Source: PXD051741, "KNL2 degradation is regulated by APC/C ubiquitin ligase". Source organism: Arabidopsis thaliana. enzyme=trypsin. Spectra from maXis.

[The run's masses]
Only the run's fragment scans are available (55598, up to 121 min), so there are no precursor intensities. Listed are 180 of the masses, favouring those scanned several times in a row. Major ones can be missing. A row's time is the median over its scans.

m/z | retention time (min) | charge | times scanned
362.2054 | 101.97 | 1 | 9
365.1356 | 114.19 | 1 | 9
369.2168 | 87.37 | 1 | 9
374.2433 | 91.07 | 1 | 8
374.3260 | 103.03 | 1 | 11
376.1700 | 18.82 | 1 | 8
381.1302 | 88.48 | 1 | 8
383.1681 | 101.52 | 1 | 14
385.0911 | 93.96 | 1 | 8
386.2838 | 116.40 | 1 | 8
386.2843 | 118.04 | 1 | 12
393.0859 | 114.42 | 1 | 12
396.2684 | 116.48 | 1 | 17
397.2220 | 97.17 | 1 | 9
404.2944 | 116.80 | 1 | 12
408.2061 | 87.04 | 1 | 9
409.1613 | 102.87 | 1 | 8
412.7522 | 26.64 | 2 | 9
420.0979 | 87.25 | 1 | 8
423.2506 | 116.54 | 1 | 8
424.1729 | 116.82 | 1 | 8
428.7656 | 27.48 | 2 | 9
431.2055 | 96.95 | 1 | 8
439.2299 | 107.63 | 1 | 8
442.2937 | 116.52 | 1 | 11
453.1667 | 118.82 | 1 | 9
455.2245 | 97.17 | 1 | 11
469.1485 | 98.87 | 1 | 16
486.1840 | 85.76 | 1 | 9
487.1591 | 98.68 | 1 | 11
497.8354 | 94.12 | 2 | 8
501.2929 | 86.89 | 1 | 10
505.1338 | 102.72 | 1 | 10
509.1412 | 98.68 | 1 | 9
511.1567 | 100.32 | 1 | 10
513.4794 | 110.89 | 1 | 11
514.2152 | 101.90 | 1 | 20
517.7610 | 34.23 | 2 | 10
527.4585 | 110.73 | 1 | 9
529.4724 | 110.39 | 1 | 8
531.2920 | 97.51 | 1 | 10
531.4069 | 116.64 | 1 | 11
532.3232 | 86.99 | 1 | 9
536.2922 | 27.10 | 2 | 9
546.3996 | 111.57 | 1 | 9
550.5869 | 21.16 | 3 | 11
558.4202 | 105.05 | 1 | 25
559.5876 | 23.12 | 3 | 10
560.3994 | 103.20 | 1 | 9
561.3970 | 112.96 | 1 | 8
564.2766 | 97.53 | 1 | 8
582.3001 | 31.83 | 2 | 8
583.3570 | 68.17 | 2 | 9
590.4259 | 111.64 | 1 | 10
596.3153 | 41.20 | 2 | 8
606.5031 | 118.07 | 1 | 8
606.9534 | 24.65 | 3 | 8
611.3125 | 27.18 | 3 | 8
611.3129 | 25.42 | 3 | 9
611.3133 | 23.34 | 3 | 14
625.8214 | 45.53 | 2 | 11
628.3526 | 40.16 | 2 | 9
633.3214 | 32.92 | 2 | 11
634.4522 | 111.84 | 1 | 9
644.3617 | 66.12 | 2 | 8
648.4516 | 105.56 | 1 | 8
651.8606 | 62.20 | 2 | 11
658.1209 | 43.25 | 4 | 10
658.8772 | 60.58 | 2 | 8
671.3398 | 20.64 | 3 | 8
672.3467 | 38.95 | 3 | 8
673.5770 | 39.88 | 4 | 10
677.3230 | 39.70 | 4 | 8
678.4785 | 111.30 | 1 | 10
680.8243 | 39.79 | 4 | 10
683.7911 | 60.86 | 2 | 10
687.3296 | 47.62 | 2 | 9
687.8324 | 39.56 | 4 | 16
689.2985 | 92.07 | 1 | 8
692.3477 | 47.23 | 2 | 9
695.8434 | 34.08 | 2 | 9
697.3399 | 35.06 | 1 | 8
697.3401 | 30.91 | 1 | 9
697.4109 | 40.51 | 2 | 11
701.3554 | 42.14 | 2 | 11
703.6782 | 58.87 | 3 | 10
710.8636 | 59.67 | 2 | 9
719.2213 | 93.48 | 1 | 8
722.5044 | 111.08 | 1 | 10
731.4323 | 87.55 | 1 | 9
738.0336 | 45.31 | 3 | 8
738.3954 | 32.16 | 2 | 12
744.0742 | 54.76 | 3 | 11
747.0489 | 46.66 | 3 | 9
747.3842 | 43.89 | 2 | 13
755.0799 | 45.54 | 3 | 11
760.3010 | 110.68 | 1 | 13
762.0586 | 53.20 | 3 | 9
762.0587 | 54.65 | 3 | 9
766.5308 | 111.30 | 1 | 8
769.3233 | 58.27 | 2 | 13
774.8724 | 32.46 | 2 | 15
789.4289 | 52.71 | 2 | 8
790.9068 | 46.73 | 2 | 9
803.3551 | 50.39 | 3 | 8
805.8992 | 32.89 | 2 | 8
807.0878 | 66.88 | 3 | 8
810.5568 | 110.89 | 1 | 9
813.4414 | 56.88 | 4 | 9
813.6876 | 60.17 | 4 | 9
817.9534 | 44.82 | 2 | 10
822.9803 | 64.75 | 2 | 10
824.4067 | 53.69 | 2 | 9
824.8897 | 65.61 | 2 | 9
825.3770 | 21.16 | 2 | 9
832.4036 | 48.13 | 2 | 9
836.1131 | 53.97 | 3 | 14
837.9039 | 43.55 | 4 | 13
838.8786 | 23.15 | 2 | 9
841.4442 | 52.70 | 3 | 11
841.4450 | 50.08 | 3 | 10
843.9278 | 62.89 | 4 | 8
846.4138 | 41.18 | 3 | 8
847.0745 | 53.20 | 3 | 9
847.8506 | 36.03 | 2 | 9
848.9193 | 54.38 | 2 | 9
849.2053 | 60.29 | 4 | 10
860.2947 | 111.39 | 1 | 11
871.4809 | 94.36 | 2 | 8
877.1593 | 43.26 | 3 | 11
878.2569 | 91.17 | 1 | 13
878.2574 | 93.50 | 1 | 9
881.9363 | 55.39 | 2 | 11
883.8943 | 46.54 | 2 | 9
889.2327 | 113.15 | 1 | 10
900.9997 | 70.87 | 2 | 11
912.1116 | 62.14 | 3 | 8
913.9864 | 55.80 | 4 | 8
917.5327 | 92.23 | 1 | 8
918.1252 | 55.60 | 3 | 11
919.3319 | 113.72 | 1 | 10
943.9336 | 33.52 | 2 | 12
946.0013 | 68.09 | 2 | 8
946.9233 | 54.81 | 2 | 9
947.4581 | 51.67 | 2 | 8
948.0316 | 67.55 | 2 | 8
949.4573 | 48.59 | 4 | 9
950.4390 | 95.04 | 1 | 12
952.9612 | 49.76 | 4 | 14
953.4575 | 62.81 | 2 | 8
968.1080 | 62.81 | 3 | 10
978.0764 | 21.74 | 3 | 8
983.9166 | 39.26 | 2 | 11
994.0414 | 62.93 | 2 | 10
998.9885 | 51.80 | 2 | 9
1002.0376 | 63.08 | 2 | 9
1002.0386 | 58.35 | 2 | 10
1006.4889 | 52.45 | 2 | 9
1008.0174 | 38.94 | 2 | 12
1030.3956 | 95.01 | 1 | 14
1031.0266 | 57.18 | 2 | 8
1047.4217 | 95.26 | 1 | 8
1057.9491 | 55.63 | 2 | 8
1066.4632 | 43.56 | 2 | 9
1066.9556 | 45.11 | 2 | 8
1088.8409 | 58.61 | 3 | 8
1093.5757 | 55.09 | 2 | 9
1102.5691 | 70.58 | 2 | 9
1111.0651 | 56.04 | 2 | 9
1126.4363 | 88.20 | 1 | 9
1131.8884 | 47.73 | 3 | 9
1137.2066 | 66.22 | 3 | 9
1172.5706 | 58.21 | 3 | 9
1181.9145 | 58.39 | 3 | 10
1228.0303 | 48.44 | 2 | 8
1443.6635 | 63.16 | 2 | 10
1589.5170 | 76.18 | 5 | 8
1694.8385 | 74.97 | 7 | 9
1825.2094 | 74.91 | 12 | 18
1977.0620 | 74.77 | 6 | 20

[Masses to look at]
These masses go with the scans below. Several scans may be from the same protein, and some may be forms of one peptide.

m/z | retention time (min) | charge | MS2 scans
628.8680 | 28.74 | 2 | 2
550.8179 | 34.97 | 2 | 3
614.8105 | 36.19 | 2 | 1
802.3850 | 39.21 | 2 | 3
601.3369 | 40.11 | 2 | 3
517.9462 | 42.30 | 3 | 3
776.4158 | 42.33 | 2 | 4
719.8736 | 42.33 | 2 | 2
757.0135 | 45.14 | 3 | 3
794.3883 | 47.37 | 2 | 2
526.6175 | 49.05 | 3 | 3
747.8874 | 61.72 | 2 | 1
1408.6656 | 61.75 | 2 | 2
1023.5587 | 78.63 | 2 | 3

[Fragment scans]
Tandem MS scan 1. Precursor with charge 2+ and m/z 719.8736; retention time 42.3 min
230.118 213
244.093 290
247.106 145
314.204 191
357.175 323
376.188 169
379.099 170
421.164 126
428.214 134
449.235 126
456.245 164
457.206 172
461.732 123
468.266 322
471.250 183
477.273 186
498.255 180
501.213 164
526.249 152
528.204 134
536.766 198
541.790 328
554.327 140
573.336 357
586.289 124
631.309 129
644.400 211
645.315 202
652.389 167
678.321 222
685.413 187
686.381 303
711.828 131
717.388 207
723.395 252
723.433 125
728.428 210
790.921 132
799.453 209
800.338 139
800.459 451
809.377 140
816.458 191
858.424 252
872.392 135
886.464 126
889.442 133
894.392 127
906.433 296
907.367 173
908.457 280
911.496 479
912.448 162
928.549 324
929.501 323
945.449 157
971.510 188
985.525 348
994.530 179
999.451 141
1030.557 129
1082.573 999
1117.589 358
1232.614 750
Rank 1: DQLPGEFAIGHVR
Probability correct: 99%
Source protein: Amidophosphoribosyltransferase 1, chloroplastic (ASE1, Q9SI61)
Fragment annotation: y10 at 1082.57, y9 at 985.53, y10^2 at 541.79, b3 at 357.18, y4 at 468.27, b2 at 244.09, y7 at 799.45, y6 at 652.39, y8-NH3^2 at 456.25

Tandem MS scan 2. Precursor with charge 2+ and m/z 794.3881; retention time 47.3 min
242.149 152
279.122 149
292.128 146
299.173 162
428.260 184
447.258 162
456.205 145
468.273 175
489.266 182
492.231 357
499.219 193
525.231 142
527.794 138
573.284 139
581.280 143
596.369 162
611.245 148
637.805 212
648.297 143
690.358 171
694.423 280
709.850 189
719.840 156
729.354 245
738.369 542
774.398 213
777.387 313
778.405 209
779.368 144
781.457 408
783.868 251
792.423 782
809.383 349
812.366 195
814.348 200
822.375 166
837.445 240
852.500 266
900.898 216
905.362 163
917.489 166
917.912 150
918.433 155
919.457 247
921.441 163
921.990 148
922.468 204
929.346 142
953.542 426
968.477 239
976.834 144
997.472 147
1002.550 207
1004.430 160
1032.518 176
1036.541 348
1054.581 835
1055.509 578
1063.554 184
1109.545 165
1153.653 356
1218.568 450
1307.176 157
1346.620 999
Rank 1: LQGAYSMVFVTEDK
Probability correct: 99%
Source protein: Amidophosphoribosyltransferase 1, chloroplastic (ASE1, Q9SI61) (or a close relative)
Fragment annotation: y12 at 1346.62, y9 at 1055.51, y6 at 738.37, y10 at 1218.57, y4 at 492.23, y7 at 837.45, y8 at 968.48, b3 at 299.17, internal VFVT at 447.26, b2 at 242.15, b9 at 997.47, internal GAY at 292.13, y5-H2O at 573.28

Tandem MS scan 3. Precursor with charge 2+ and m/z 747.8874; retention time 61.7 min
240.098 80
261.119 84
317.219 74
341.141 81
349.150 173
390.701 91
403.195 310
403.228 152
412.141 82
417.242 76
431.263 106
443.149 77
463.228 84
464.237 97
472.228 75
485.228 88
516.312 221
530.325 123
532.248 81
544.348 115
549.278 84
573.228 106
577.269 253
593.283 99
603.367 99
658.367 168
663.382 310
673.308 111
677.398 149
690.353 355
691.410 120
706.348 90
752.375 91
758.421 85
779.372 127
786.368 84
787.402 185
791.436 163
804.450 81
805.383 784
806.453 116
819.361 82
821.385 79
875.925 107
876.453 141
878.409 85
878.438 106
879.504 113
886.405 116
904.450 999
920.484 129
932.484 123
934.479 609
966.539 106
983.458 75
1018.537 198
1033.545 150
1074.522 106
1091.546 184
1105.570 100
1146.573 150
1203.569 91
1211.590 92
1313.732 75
Rank 1: FSNLVFEPLWSR
Probability correct: 90%
Source protein: Glucose-6-phosphate 1-dehydrogenase 1, chloroplastic (G6PD1, Q43727)
Fragment annotation: b6-H2O at 690.35, y6 at 787.40, b3 at 349.15, y5 at 658.37, y8 at 1033.55

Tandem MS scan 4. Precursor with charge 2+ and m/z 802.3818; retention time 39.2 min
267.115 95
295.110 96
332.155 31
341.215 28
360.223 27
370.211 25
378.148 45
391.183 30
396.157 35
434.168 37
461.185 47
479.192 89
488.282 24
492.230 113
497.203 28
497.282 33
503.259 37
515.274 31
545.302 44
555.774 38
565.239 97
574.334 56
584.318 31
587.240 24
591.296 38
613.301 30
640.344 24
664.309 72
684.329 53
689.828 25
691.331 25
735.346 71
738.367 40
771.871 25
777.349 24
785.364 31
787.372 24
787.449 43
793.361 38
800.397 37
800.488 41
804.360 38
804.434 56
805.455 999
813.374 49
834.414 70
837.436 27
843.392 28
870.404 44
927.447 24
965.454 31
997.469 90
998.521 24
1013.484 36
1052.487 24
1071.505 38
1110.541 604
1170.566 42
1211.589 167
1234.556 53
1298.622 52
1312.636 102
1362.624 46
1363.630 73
Compared with scan 2, this peptide measures about 15.99 Da heavier. The peaks in common include that scan's y4, y6 and y7. Shifted by that mass: that scan's y9 to 1071.51, y10 to 1234.56, y12 to 1362.62.
Rank 1: LQGAYSM[+15.9949]VFVTEDK
Probability correct: 90%
Source protein: Amidophosphoribosyltransferase 1, chloroplastic (ASE1, Q9SI61) (or a close relative)
Fragment annotation: y4 at 492.23, y12+i at 1363.63, y10 at 1234.56, y12-CH4SO at 1298.62, y12 at 1362.62, y10-CH4SO at 1170.57, y6 at 738.37, y5 at 591.30, y9 at 1071.51, b9 at 1013.48, y3 at 391.18, y7 at 837.44, b4 at 370.21
Probable second peptide in the scan: FGSDAQYVAVGSMDR (2+), giving y5 at 565.24, y6 at 664.31, y7 at 735.35, y8 at 834.41

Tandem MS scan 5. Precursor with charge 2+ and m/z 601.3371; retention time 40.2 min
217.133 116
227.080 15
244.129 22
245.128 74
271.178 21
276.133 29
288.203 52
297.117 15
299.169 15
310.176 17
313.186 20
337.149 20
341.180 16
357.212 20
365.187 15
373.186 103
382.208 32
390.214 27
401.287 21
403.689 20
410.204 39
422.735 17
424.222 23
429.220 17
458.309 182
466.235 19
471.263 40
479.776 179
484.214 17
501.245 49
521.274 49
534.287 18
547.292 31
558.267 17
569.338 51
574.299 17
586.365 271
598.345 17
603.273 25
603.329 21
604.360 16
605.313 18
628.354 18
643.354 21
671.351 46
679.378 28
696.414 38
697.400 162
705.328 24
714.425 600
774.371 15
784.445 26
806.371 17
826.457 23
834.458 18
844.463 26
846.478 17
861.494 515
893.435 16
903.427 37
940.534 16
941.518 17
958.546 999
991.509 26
Rank 1: SGVPFQQGLIR
Probability correct: 99%
Source protein: Amidophosphoribosyltransferase 1, chloroplastic (ASE1, Q9SI61)
Fragment annotation: y8 at 958.55, y6 at 714.43, y7 at 861.49, y5 at 586.37, y4 at 458.31, y8^2 at 479.78, y6-NH3 at 697.40, internal PF-CO at 217.13, internal PFQ at 373.19, internal PF at 245.13, y2 at 288.20, y5-NH3 at 569.34, internal PFQQ at 501.25, internal PFQQGL at 671.35, y8-NH3^2 at 471.26, internal FQ at 276.13, y7-NH3 at 844.46, b3 at 244.13, y2-NH3 at 271.18, y3 at 401.29, a4 at 313.19, y8-NH3 at 941.52, y7-NH3^2 at 422.74, internal PFQQG at 558.27, b4 at 341.18, internal QGL at 299.17

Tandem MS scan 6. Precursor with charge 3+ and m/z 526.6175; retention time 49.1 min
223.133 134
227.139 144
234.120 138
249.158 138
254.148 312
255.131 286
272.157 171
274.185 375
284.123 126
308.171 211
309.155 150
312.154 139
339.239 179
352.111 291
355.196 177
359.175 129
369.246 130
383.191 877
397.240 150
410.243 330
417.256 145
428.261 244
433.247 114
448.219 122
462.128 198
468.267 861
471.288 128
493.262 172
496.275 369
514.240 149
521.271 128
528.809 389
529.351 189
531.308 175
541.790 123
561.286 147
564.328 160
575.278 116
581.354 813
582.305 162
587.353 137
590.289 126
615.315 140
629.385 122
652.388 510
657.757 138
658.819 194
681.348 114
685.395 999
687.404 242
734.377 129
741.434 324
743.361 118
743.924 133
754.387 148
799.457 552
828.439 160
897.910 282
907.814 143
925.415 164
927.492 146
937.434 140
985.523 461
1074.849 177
Compared with scan 1, this peptide measures about 139.10 Da heavier. Recurring here: that scan's y4, y6, y7, y9 and y10^2. Shifted by that mass: scan 1's b2 to 383.19 (b3 here), b3 to 496.28 (b4 here).
Rank 1: [+26.0157]-LDQLPGEFAIGHVR
Probability correct: 90%
Source protein: Amidophosphoribosyltransferase 1, chloroplastic (ASE1, Q9SI61)
Fragment annotation: b3 at 383.19, y4 at 468.27, y5 at 581.35, y7 at 799.46, y6 at 652.39, y9 at 985.52, y2 at 274.19, b4 at 496.28, b2 at 255.13, internal IGH at 308.17, a3 at 355.20, y9^2 at 493.26, y5-NH3 at 564.33, a2 at 227.14, internal PGEFAI at 615.32, internal PGE at 284.12, y10^2 at 541.79

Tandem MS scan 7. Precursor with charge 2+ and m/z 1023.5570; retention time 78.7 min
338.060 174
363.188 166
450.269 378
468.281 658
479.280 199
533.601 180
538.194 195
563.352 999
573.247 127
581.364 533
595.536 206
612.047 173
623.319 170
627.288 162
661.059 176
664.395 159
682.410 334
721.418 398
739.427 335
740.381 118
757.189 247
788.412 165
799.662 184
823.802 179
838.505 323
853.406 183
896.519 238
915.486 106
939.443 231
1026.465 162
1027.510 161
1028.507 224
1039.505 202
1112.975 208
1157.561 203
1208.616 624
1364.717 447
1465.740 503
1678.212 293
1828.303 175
Rank 1: [+26.0157]-VLQTITGVGLVSEVFNESK
Probability correct: 40%
Source protein: Amidophosphoribosyltransferase 1, chloroplastic (ASE1, Q9SI61), if the peptide is right
Fragment annotation: b5-H2O at 563.35, b4 at 468.28, y11 at 1208.62, b5 at 581.36, y14 at 1465.74, y13 at 1364.72, b7-H2O at 721.42, b4-H2O at 450.27, b7 at 739.43, b6 at 682.41, b8 at 838.51, y8 at 939.44, y3 at 363.19, b6-H2O at 664.40

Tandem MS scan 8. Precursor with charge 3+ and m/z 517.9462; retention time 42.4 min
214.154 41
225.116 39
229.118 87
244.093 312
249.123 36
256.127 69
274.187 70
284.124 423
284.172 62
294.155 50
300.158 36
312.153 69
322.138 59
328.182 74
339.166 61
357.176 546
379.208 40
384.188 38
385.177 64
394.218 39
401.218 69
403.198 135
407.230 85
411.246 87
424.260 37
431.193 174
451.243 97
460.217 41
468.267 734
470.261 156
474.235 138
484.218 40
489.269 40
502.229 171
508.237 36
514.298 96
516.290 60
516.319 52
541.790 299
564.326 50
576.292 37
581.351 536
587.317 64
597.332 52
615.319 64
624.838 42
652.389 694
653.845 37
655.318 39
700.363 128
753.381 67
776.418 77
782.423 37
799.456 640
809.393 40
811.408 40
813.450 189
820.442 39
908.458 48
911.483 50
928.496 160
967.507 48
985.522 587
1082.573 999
Compared with scan 6, this peptide measures about 26.01 Da lighter. Recurring here: that scan's y2, y4, y5, y6, y7, y9 and y10^2. Shifted by that mass: that scan's b2 to 229.12, b3 to 357.18, b4 to 470.26.
Rank 1: LDQLPGEFAIGHVR
Probability correct: 99%
Source protein: Amidophosphoribosyltransferase 1, chloroplastic (ASE1, Q9SI61)
Fragment annotation: y10 at 1082.57, y4 at 468.27, y6 at 652.39, y7 at 799.46, y9 at 985.52, b3 at 357.18, y5 at 581.35, internal PGE at 284.12, internal DQ at 244.09, y10^2 at 541.79, internal PGEF at 431.19, internal PGEFA at 502.23, y8 at 928.50, b4 at 470.26, y4-NH3 at 451.24, y3 at 411.25, b2 at 229.12, p^2 at 776.42, y2 at 274.19, b7 at 753.38, b3-H2O at 339.17, y5-NH3 at 564.33, internal GHV at 294.16, y9-H2O at 967.51, internal AIGH at 379.21, y3-NH3 at 394.22, y12-NH3^2 at 653.85, y7-NH3 at 782.42

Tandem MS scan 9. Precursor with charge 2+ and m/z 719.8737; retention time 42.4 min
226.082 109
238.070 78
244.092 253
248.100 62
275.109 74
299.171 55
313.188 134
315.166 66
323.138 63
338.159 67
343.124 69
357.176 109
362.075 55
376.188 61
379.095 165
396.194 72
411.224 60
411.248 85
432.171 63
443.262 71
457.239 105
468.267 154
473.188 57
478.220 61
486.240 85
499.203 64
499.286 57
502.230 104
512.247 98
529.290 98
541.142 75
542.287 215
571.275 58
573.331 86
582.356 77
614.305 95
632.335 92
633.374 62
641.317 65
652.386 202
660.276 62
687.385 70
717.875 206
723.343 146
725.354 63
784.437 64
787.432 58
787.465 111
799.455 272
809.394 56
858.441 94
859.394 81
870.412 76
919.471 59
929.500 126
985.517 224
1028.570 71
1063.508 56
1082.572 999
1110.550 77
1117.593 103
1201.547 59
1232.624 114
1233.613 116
The same precursor as scan 1 and at about the same time. Recurring here: scan 1's b2, b3, y4, y6, y7, y9 and y10.
Rank 1: DQLPGEFAIGHVR
Probability correct: 99%
Source protein: Amidophosphoribosyltransferase 1, chloroplastic (ASE1, Q9SI61)
Fragment annotation: y10 at 1082.57, y7 at 799.46, b2 at 244.09, y9 at 985.52, y6 at 652.39, y4 at 468.27, b2-H2O at 226.08, b3 at 357.18, internal PGEFA at 502.23, y3 at 411.25

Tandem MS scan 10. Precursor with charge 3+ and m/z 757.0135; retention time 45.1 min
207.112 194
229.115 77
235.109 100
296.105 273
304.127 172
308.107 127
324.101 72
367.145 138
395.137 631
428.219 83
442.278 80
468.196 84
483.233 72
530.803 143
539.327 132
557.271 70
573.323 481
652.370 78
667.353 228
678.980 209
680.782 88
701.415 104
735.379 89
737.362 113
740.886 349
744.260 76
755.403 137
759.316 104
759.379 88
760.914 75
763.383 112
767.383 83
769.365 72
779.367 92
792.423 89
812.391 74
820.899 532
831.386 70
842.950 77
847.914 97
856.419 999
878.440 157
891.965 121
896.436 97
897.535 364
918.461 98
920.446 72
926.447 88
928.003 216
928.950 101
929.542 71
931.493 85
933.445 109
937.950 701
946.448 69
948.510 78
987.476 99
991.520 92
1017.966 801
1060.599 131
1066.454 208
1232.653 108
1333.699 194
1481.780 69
Rank 1: SFC[+57.0215]YAC[+57.0215]FTGDYPVKPTEVK
Probability correct: 99%
Source protein: Amidophosphoribosyltransferase 1, chloroplastic (ASE1, Q9SI61)
Fragment annotation: y15^2 at 856.42, y17^2 at 1017.97, y16^2 at 937.95, b3 at 395.14, y14^2 at 820.90, y5 at 573.32, y8 at 897.54, y13^2 at 740.89, internal C[+57.0215]Y-CO at 296.11, y12^2 at 667.35, y17^3 at 678.98, a2 at 207.11, y12 at 1333.70, y9^2 at 530.80, a3 at 367.15, y9 at 1060.60, internal FC[+57.0215] at 308.11, y11 at 1232.65, y6 at 701.42, y16-H2O^2 at 928.95, b2 at 235.11, y15-NH3^2 at 847.91, y14-NH3^2 at 812.39, internal C[+57.0215]Y at 324.10

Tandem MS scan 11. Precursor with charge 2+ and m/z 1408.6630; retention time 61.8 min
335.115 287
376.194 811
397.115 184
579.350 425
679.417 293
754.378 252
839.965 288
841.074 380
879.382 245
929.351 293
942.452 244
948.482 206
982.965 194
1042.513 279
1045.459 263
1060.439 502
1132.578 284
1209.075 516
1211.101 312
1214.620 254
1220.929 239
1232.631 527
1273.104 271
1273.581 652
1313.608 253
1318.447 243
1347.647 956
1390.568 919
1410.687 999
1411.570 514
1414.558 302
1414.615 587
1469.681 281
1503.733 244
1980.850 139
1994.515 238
Rank 1: IASPPIVASC[+47.9847]YYGVDTPSSEELISNR
Probability correct: 35%
Source protein: Amidophosphoribosyltransferase 1, chloroplastic (ASE1, Q9SI61), if the peptide is right
Fragment annotation: y12 at 1347.65, y3 at 376.19, b6 at 579.35, b14 at 1469.68, y23^2 at 1273.10, b12 at 1313.61, y14 at 1503.73, y17 at 1980.85

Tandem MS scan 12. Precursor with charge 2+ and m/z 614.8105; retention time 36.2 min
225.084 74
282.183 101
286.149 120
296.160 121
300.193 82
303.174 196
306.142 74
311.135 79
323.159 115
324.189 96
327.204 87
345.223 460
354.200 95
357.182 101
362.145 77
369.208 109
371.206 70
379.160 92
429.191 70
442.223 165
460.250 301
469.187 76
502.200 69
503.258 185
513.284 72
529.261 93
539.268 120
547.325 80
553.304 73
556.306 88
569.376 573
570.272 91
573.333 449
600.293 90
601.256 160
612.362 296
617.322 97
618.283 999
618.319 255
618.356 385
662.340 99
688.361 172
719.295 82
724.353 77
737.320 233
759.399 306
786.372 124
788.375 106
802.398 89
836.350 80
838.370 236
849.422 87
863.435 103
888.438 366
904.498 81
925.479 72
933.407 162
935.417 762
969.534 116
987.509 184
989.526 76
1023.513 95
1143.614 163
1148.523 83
Rank 1: GTDVPADALVDR
Probability correct: 75%
Source protein: Transmembrane protein (C24_LOCUS14540, A0A5S9XHY7), if the peptide is right
Fragment annotation: y5 at 573.33, y7 at 759.40, y6 at 688.36, y5-NH3 at 556.31, y3-H2O at 371.21

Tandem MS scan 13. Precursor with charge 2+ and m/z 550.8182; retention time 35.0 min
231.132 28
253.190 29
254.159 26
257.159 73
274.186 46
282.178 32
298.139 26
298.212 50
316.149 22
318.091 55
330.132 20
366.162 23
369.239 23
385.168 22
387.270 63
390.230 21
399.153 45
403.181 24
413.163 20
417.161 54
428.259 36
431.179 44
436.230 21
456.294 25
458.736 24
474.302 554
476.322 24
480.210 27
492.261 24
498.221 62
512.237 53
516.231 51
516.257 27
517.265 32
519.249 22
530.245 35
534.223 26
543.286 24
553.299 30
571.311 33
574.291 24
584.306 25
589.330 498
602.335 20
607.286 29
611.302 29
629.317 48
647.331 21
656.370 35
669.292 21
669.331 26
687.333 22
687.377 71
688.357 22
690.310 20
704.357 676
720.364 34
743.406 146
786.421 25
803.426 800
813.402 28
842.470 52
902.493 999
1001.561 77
Rank 1: VVVVDDSIVR
Probability correct: 99%
Source protein: Amidophosphoribosyltransferase 1, chloroplastic (ASE1, Q9SI61) (or a close relative)
Fragment annotation: y8 at 902.49, y7 at 803.43, y6 at 704.36, y4 at 474.30, y5 at 589.33, y9 at 1001.56, y2-NH3 at 257.16, y3 at 387.27, internal DDS at 318.09, internal VDDS at 417.16, b3 at 298.21, y2 at 274.19, internal DDSI at 431.18, internal DSI-H2O at 298.14, y4-H2O at 456.29, y6-NH3 at 687.33, internal DSI at 316.15, internal VDD at 330.13

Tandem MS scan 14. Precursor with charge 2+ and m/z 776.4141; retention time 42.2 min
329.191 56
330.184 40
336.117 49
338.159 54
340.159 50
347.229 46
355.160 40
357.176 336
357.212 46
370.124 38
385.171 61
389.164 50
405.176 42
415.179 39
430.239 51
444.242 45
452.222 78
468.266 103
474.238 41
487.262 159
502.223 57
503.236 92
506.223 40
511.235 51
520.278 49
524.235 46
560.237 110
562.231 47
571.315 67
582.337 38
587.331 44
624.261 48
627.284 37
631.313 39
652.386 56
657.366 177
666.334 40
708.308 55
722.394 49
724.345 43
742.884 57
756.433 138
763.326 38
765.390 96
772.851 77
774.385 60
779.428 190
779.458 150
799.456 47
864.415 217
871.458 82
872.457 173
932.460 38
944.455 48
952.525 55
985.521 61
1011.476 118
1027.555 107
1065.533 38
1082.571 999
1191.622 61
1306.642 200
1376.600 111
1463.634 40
The same neutral mass as scan 8, in a different charge state and at about the same time. The peaks in common include scan 8's b3, y4, y6, y7, y9 and y10.
Rank 1: LDQLPGEFAIGHVR
Probability correct: 90%
Source protein: Amidophosphoribosyltransferase 1, chloroplastic (ASE1, Q9SI61)
Fragment annotation: y10 at 1082.57, b3 at 357.18, y4 at 468.27, y9 at 985.52, y6 at 652.39, y7 at 799.46, internal GEFA at 405.18, b12-NH3^2 at 631.31

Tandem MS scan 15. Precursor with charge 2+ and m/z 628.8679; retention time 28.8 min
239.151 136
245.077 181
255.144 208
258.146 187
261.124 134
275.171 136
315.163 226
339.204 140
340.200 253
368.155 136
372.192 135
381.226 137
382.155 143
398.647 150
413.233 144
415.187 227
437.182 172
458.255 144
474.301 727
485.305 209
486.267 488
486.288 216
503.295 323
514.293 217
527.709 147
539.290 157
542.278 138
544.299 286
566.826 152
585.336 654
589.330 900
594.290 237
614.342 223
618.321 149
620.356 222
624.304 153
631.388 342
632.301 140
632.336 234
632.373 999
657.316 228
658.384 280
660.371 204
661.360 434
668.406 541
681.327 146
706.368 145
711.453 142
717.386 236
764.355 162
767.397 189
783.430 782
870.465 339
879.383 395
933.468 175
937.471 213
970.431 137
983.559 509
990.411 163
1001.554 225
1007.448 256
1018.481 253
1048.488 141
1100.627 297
Relative to scan 13, this peptide measures about 156.10 Da heavier. The peaks in common include scan 13's y4, y5 and y9.
Rank 1: RVVVVDDSIVR
Probability correct: 99%
Source protein: Amidophosphoribosyltransferase 1, chloroplastic (ASE1, Q9SI61) (or a close relative)
Fragment annotation: y5 at 589.33, b7 at 783.43, y4 at 474.30, b6 at 668.41, b9 at 983.56, b8 at 870.47, y10 at 1100.63, y9 at 1001.55, p-NH3^2 at 620.36, b2-NH3 at 239.15

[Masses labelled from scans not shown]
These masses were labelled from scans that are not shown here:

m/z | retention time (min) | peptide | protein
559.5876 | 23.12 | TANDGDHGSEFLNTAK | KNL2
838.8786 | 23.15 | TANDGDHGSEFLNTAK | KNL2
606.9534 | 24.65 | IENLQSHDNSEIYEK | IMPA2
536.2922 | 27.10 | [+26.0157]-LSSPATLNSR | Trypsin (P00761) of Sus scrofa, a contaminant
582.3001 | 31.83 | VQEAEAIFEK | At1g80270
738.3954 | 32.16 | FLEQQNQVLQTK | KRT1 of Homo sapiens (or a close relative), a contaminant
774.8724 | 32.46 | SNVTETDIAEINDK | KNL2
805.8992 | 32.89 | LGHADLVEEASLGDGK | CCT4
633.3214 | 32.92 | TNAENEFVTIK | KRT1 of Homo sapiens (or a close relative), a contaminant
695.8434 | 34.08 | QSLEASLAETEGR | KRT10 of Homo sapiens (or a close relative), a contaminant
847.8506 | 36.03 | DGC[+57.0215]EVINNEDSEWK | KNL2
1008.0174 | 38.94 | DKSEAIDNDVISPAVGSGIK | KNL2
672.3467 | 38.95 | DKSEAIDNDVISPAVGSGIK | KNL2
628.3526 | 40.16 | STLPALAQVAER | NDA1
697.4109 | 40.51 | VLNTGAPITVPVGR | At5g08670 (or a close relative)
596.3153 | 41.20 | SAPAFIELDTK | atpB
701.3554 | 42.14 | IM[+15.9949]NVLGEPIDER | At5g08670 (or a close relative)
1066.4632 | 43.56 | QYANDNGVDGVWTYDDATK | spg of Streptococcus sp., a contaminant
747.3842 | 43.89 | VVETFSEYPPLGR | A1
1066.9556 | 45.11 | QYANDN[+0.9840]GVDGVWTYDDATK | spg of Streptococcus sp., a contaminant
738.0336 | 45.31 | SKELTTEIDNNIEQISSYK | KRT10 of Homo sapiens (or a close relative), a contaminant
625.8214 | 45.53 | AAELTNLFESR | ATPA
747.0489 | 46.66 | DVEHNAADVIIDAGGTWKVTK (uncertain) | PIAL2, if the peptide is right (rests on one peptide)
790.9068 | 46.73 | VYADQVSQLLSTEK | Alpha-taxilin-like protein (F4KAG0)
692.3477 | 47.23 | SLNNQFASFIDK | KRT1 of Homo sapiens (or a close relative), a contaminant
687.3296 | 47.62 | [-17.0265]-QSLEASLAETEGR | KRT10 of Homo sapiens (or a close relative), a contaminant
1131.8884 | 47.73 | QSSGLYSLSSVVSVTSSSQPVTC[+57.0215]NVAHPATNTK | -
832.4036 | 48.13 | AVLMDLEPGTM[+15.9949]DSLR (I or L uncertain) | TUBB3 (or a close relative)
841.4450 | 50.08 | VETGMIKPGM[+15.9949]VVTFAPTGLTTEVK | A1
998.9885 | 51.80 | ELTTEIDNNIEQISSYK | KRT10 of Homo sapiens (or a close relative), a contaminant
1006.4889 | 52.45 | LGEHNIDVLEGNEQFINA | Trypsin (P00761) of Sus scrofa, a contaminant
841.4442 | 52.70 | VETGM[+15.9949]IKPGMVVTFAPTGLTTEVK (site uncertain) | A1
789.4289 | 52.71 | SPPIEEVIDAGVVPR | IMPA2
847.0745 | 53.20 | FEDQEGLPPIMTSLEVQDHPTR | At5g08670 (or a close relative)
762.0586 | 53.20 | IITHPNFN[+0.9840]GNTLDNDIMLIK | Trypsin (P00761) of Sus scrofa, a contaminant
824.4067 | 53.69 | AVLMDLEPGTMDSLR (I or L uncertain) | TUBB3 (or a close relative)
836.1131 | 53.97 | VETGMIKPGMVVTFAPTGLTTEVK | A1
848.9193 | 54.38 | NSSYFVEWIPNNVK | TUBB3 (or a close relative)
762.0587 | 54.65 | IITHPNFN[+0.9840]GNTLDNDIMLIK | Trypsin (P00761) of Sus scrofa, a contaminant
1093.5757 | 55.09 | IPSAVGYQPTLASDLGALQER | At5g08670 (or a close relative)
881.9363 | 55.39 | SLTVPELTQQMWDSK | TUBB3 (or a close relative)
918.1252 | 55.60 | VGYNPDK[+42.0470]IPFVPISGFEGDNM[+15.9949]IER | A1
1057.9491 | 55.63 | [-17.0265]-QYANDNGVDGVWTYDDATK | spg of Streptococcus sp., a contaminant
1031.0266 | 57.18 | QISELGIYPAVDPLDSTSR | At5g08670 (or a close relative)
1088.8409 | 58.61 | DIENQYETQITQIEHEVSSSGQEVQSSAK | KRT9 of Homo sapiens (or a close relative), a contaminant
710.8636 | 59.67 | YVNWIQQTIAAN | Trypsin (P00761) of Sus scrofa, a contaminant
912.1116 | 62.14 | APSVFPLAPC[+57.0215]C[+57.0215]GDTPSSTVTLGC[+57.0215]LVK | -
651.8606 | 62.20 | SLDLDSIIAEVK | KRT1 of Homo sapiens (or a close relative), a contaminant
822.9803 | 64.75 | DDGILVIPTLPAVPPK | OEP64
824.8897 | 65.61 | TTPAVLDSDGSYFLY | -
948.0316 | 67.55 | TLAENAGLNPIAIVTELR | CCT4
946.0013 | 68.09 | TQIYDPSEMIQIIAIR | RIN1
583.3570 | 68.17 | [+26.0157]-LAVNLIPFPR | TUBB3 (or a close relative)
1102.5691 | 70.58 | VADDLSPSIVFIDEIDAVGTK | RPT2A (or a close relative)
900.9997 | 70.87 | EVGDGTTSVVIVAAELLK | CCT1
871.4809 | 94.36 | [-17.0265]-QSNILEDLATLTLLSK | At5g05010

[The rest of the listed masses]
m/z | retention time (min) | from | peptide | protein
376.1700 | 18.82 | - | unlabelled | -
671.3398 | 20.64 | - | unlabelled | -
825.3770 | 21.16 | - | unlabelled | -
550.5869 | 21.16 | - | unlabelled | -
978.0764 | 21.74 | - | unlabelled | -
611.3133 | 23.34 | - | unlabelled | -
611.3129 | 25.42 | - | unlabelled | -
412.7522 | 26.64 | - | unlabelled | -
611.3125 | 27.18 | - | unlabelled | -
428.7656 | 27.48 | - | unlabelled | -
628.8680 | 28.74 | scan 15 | RVVVVDDSIVR | ASE1 (or a close relative)
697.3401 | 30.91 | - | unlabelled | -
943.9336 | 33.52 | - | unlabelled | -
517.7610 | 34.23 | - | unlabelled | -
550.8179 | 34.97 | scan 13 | VVVVDDSIVR | ASE1 (or a close relative)
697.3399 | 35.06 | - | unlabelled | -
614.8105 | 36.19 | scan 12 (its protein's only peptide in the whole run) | GTDVPADALVDR (uncertain) | Transmembrane protein (A0A5S9XHY7), if the peptide is right (rests on one peptide)
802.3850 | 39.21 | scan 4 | LQGAYSM[+15.9949]VFVTEDK | ASE1 (or a close relative)
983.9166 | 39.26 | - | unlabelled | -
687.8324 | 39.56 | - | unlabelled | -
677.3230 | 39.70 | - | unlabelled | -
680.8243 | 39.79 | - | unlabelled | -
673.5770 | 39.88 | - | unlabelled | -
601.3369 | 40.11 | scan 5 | SGVPFQQGLIR | ASE1
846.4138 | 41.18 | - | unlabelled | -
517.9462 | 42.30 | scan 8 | LDQLPGEFAIGHVR | ASE1
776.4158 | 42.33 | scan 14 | LDQLPGEFAIGHVR | ASE1
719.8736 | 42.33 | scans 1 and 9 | DQLPGEFAIGHVR | ASE1
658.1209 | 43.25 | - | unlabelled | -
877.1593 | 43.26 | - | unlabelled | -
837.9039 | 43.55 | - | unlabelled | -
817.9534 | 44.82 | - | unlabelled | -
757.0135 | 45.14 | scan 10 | SFC[+57.0215]YAC[+57.0215]FTGDYPVKPTEVK | ASE1
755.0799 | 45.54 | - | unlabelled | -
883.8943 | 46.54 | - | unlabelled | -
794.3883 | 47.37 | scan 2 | LQGAYSMVFVTEDK | ASE1 (or a close relative)
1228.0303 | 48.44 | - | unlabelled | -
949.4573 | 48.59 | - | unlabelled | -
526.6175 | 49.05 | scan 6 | [+26.0157]-LDQLPGEFAIGHVR | ASE1
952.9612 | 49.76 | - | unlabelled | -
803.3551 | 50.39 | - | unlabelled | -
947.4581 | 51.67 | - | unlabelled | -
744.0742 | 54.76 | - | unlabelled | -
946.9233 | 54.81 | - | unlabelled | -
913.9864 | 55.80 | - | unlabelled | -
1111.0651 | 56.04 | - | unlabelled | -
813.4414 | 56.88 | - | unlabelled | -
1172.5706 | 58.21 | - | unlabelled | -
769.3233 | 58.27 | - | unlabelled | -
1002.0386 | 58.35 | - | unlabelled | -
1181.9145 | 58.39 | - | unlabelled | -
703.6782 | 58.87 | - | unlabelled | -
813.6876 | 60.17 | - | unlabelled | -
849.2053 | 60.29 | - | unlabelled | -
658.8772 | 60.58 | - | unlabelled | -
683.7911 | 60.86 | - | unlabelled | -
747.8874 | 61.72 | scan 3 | FSNLVFEPLWSR | G6PD1
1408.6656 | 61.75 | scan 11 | IASPPIVASC[+47.9847]YYGVDTPSSEELISNR (only a guess) | ASE1, if the peptide is right
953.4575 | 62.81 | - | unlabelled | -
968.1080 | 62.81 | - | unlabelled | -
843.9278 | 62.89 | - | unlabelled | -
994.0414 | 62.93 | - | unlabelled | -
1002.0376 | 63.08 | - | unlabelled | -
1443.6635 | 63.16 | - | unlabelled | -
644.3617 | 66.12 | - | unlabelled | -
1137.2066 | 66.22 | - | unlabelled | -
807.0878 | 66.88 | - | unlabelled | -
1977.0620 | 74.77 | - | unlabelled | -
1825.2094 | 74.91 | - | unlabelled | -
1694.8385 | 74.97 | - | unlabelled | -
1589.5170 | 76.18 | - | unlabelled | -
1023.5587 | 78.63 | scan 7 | [+26.0157]-VLQTITGVGLVSEVFNESK (only a guess) | ASE1, if the peptide is right
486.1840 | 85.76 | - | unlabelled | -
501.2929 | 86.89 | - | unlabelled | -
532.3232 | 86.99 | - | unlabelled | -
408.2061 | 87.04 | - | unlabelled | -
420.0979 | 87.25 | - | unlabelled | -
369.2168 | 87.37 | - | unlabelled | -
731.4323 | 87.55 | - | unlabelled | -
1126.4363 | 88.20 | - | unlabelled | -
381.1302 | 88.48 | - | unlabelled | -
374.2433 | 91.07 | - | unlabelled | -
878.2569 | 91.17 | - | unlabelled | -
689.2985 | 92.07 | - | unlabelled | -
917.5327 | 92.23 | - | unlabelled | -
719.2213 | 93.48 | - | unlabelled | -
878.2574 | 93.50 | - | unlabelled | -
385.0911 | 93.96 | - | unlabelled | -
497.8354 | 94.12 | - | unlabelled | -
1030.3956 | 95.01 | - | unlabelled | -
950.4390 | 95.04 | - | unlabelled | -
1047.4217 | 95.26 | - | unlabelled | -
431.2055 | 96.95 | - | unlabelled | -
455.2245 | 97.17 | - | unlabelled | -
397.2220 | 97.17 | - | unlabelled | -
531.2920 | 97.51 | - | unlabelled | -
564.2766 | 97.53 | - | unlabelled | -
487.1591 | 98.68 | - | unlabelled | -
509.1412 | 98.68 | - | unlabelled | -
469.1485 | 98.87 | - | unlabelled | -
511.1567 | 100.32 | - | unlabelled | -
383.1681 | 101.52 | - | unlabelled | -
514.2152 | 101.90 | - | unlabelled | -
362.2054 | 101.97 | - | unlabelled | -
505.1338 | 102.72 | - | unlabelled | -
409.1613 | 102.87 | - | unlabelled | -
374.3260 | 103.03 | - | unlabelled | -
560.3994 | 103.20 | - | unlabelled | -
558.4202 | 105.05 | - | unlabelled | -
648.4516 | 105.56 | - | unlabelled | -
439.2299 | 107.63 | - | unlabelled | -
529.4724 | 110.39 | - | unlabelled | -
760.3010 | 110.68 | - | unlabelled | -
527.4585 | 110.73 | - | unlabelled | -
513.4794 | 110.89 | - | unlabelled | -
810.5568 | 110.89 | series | probably an ethoxylated polymer, in a series 44.026 Da apart in neutral mass | -
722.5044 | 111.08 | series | probably an ethoxylated polymer, in a series 44.026 Da apart in neutral mass | -
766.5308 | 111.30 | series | probably an ethoxylated polymer, in a series 44.026 Da apart in neutral mass | -
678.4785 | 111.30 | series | probably an ethoxylated polymer, in a series 44.026 Da apart in neutral mass | -
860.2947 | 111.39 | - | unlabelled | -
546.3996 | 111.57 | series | probably an ethoxylated polymer, in a series 44.026 Da apart in neutral mass | -
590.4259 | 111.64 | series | probably an ethoxylated polymer, in a series 44.026 Da apart in neutral mass | -
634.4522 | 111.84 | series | probably an ethoxylated polymer, in a series 44.026 Da apart in neutral mass | -
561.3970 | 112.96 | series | probably an ethoxylated polymer, in a series 44.026 Da apart in neutral mass | -
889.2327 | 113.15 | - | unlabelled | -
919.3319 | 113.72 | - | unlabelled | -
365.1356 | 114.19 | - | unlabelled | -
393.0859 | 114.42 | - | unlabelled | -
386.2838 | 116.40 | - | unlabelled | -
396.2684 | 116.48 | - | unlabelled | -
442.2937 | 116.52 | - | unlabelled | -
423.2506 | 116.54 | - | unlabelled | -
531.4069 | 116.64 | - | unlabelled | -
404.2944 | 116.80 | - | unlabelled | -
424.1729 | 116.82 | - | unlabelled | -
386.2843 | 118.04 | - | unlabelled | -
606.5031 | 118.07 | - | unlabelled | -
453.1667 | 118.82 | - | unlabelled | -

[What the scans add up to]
- Scans 1, 2, 4, 5, 6, 8, 9, 10, 13, 14 and 15: 7 peptides of Amidophosphoribosyltransferase 1, chloroplastic (ASE1, Q9SI61). These scans cover residues 150-163, 244-257, 386-396, 431-441 and 522-540 of its 566 residues. 3 of the peptides could also come from a close relative. Scans 7 and 11 may belong here too.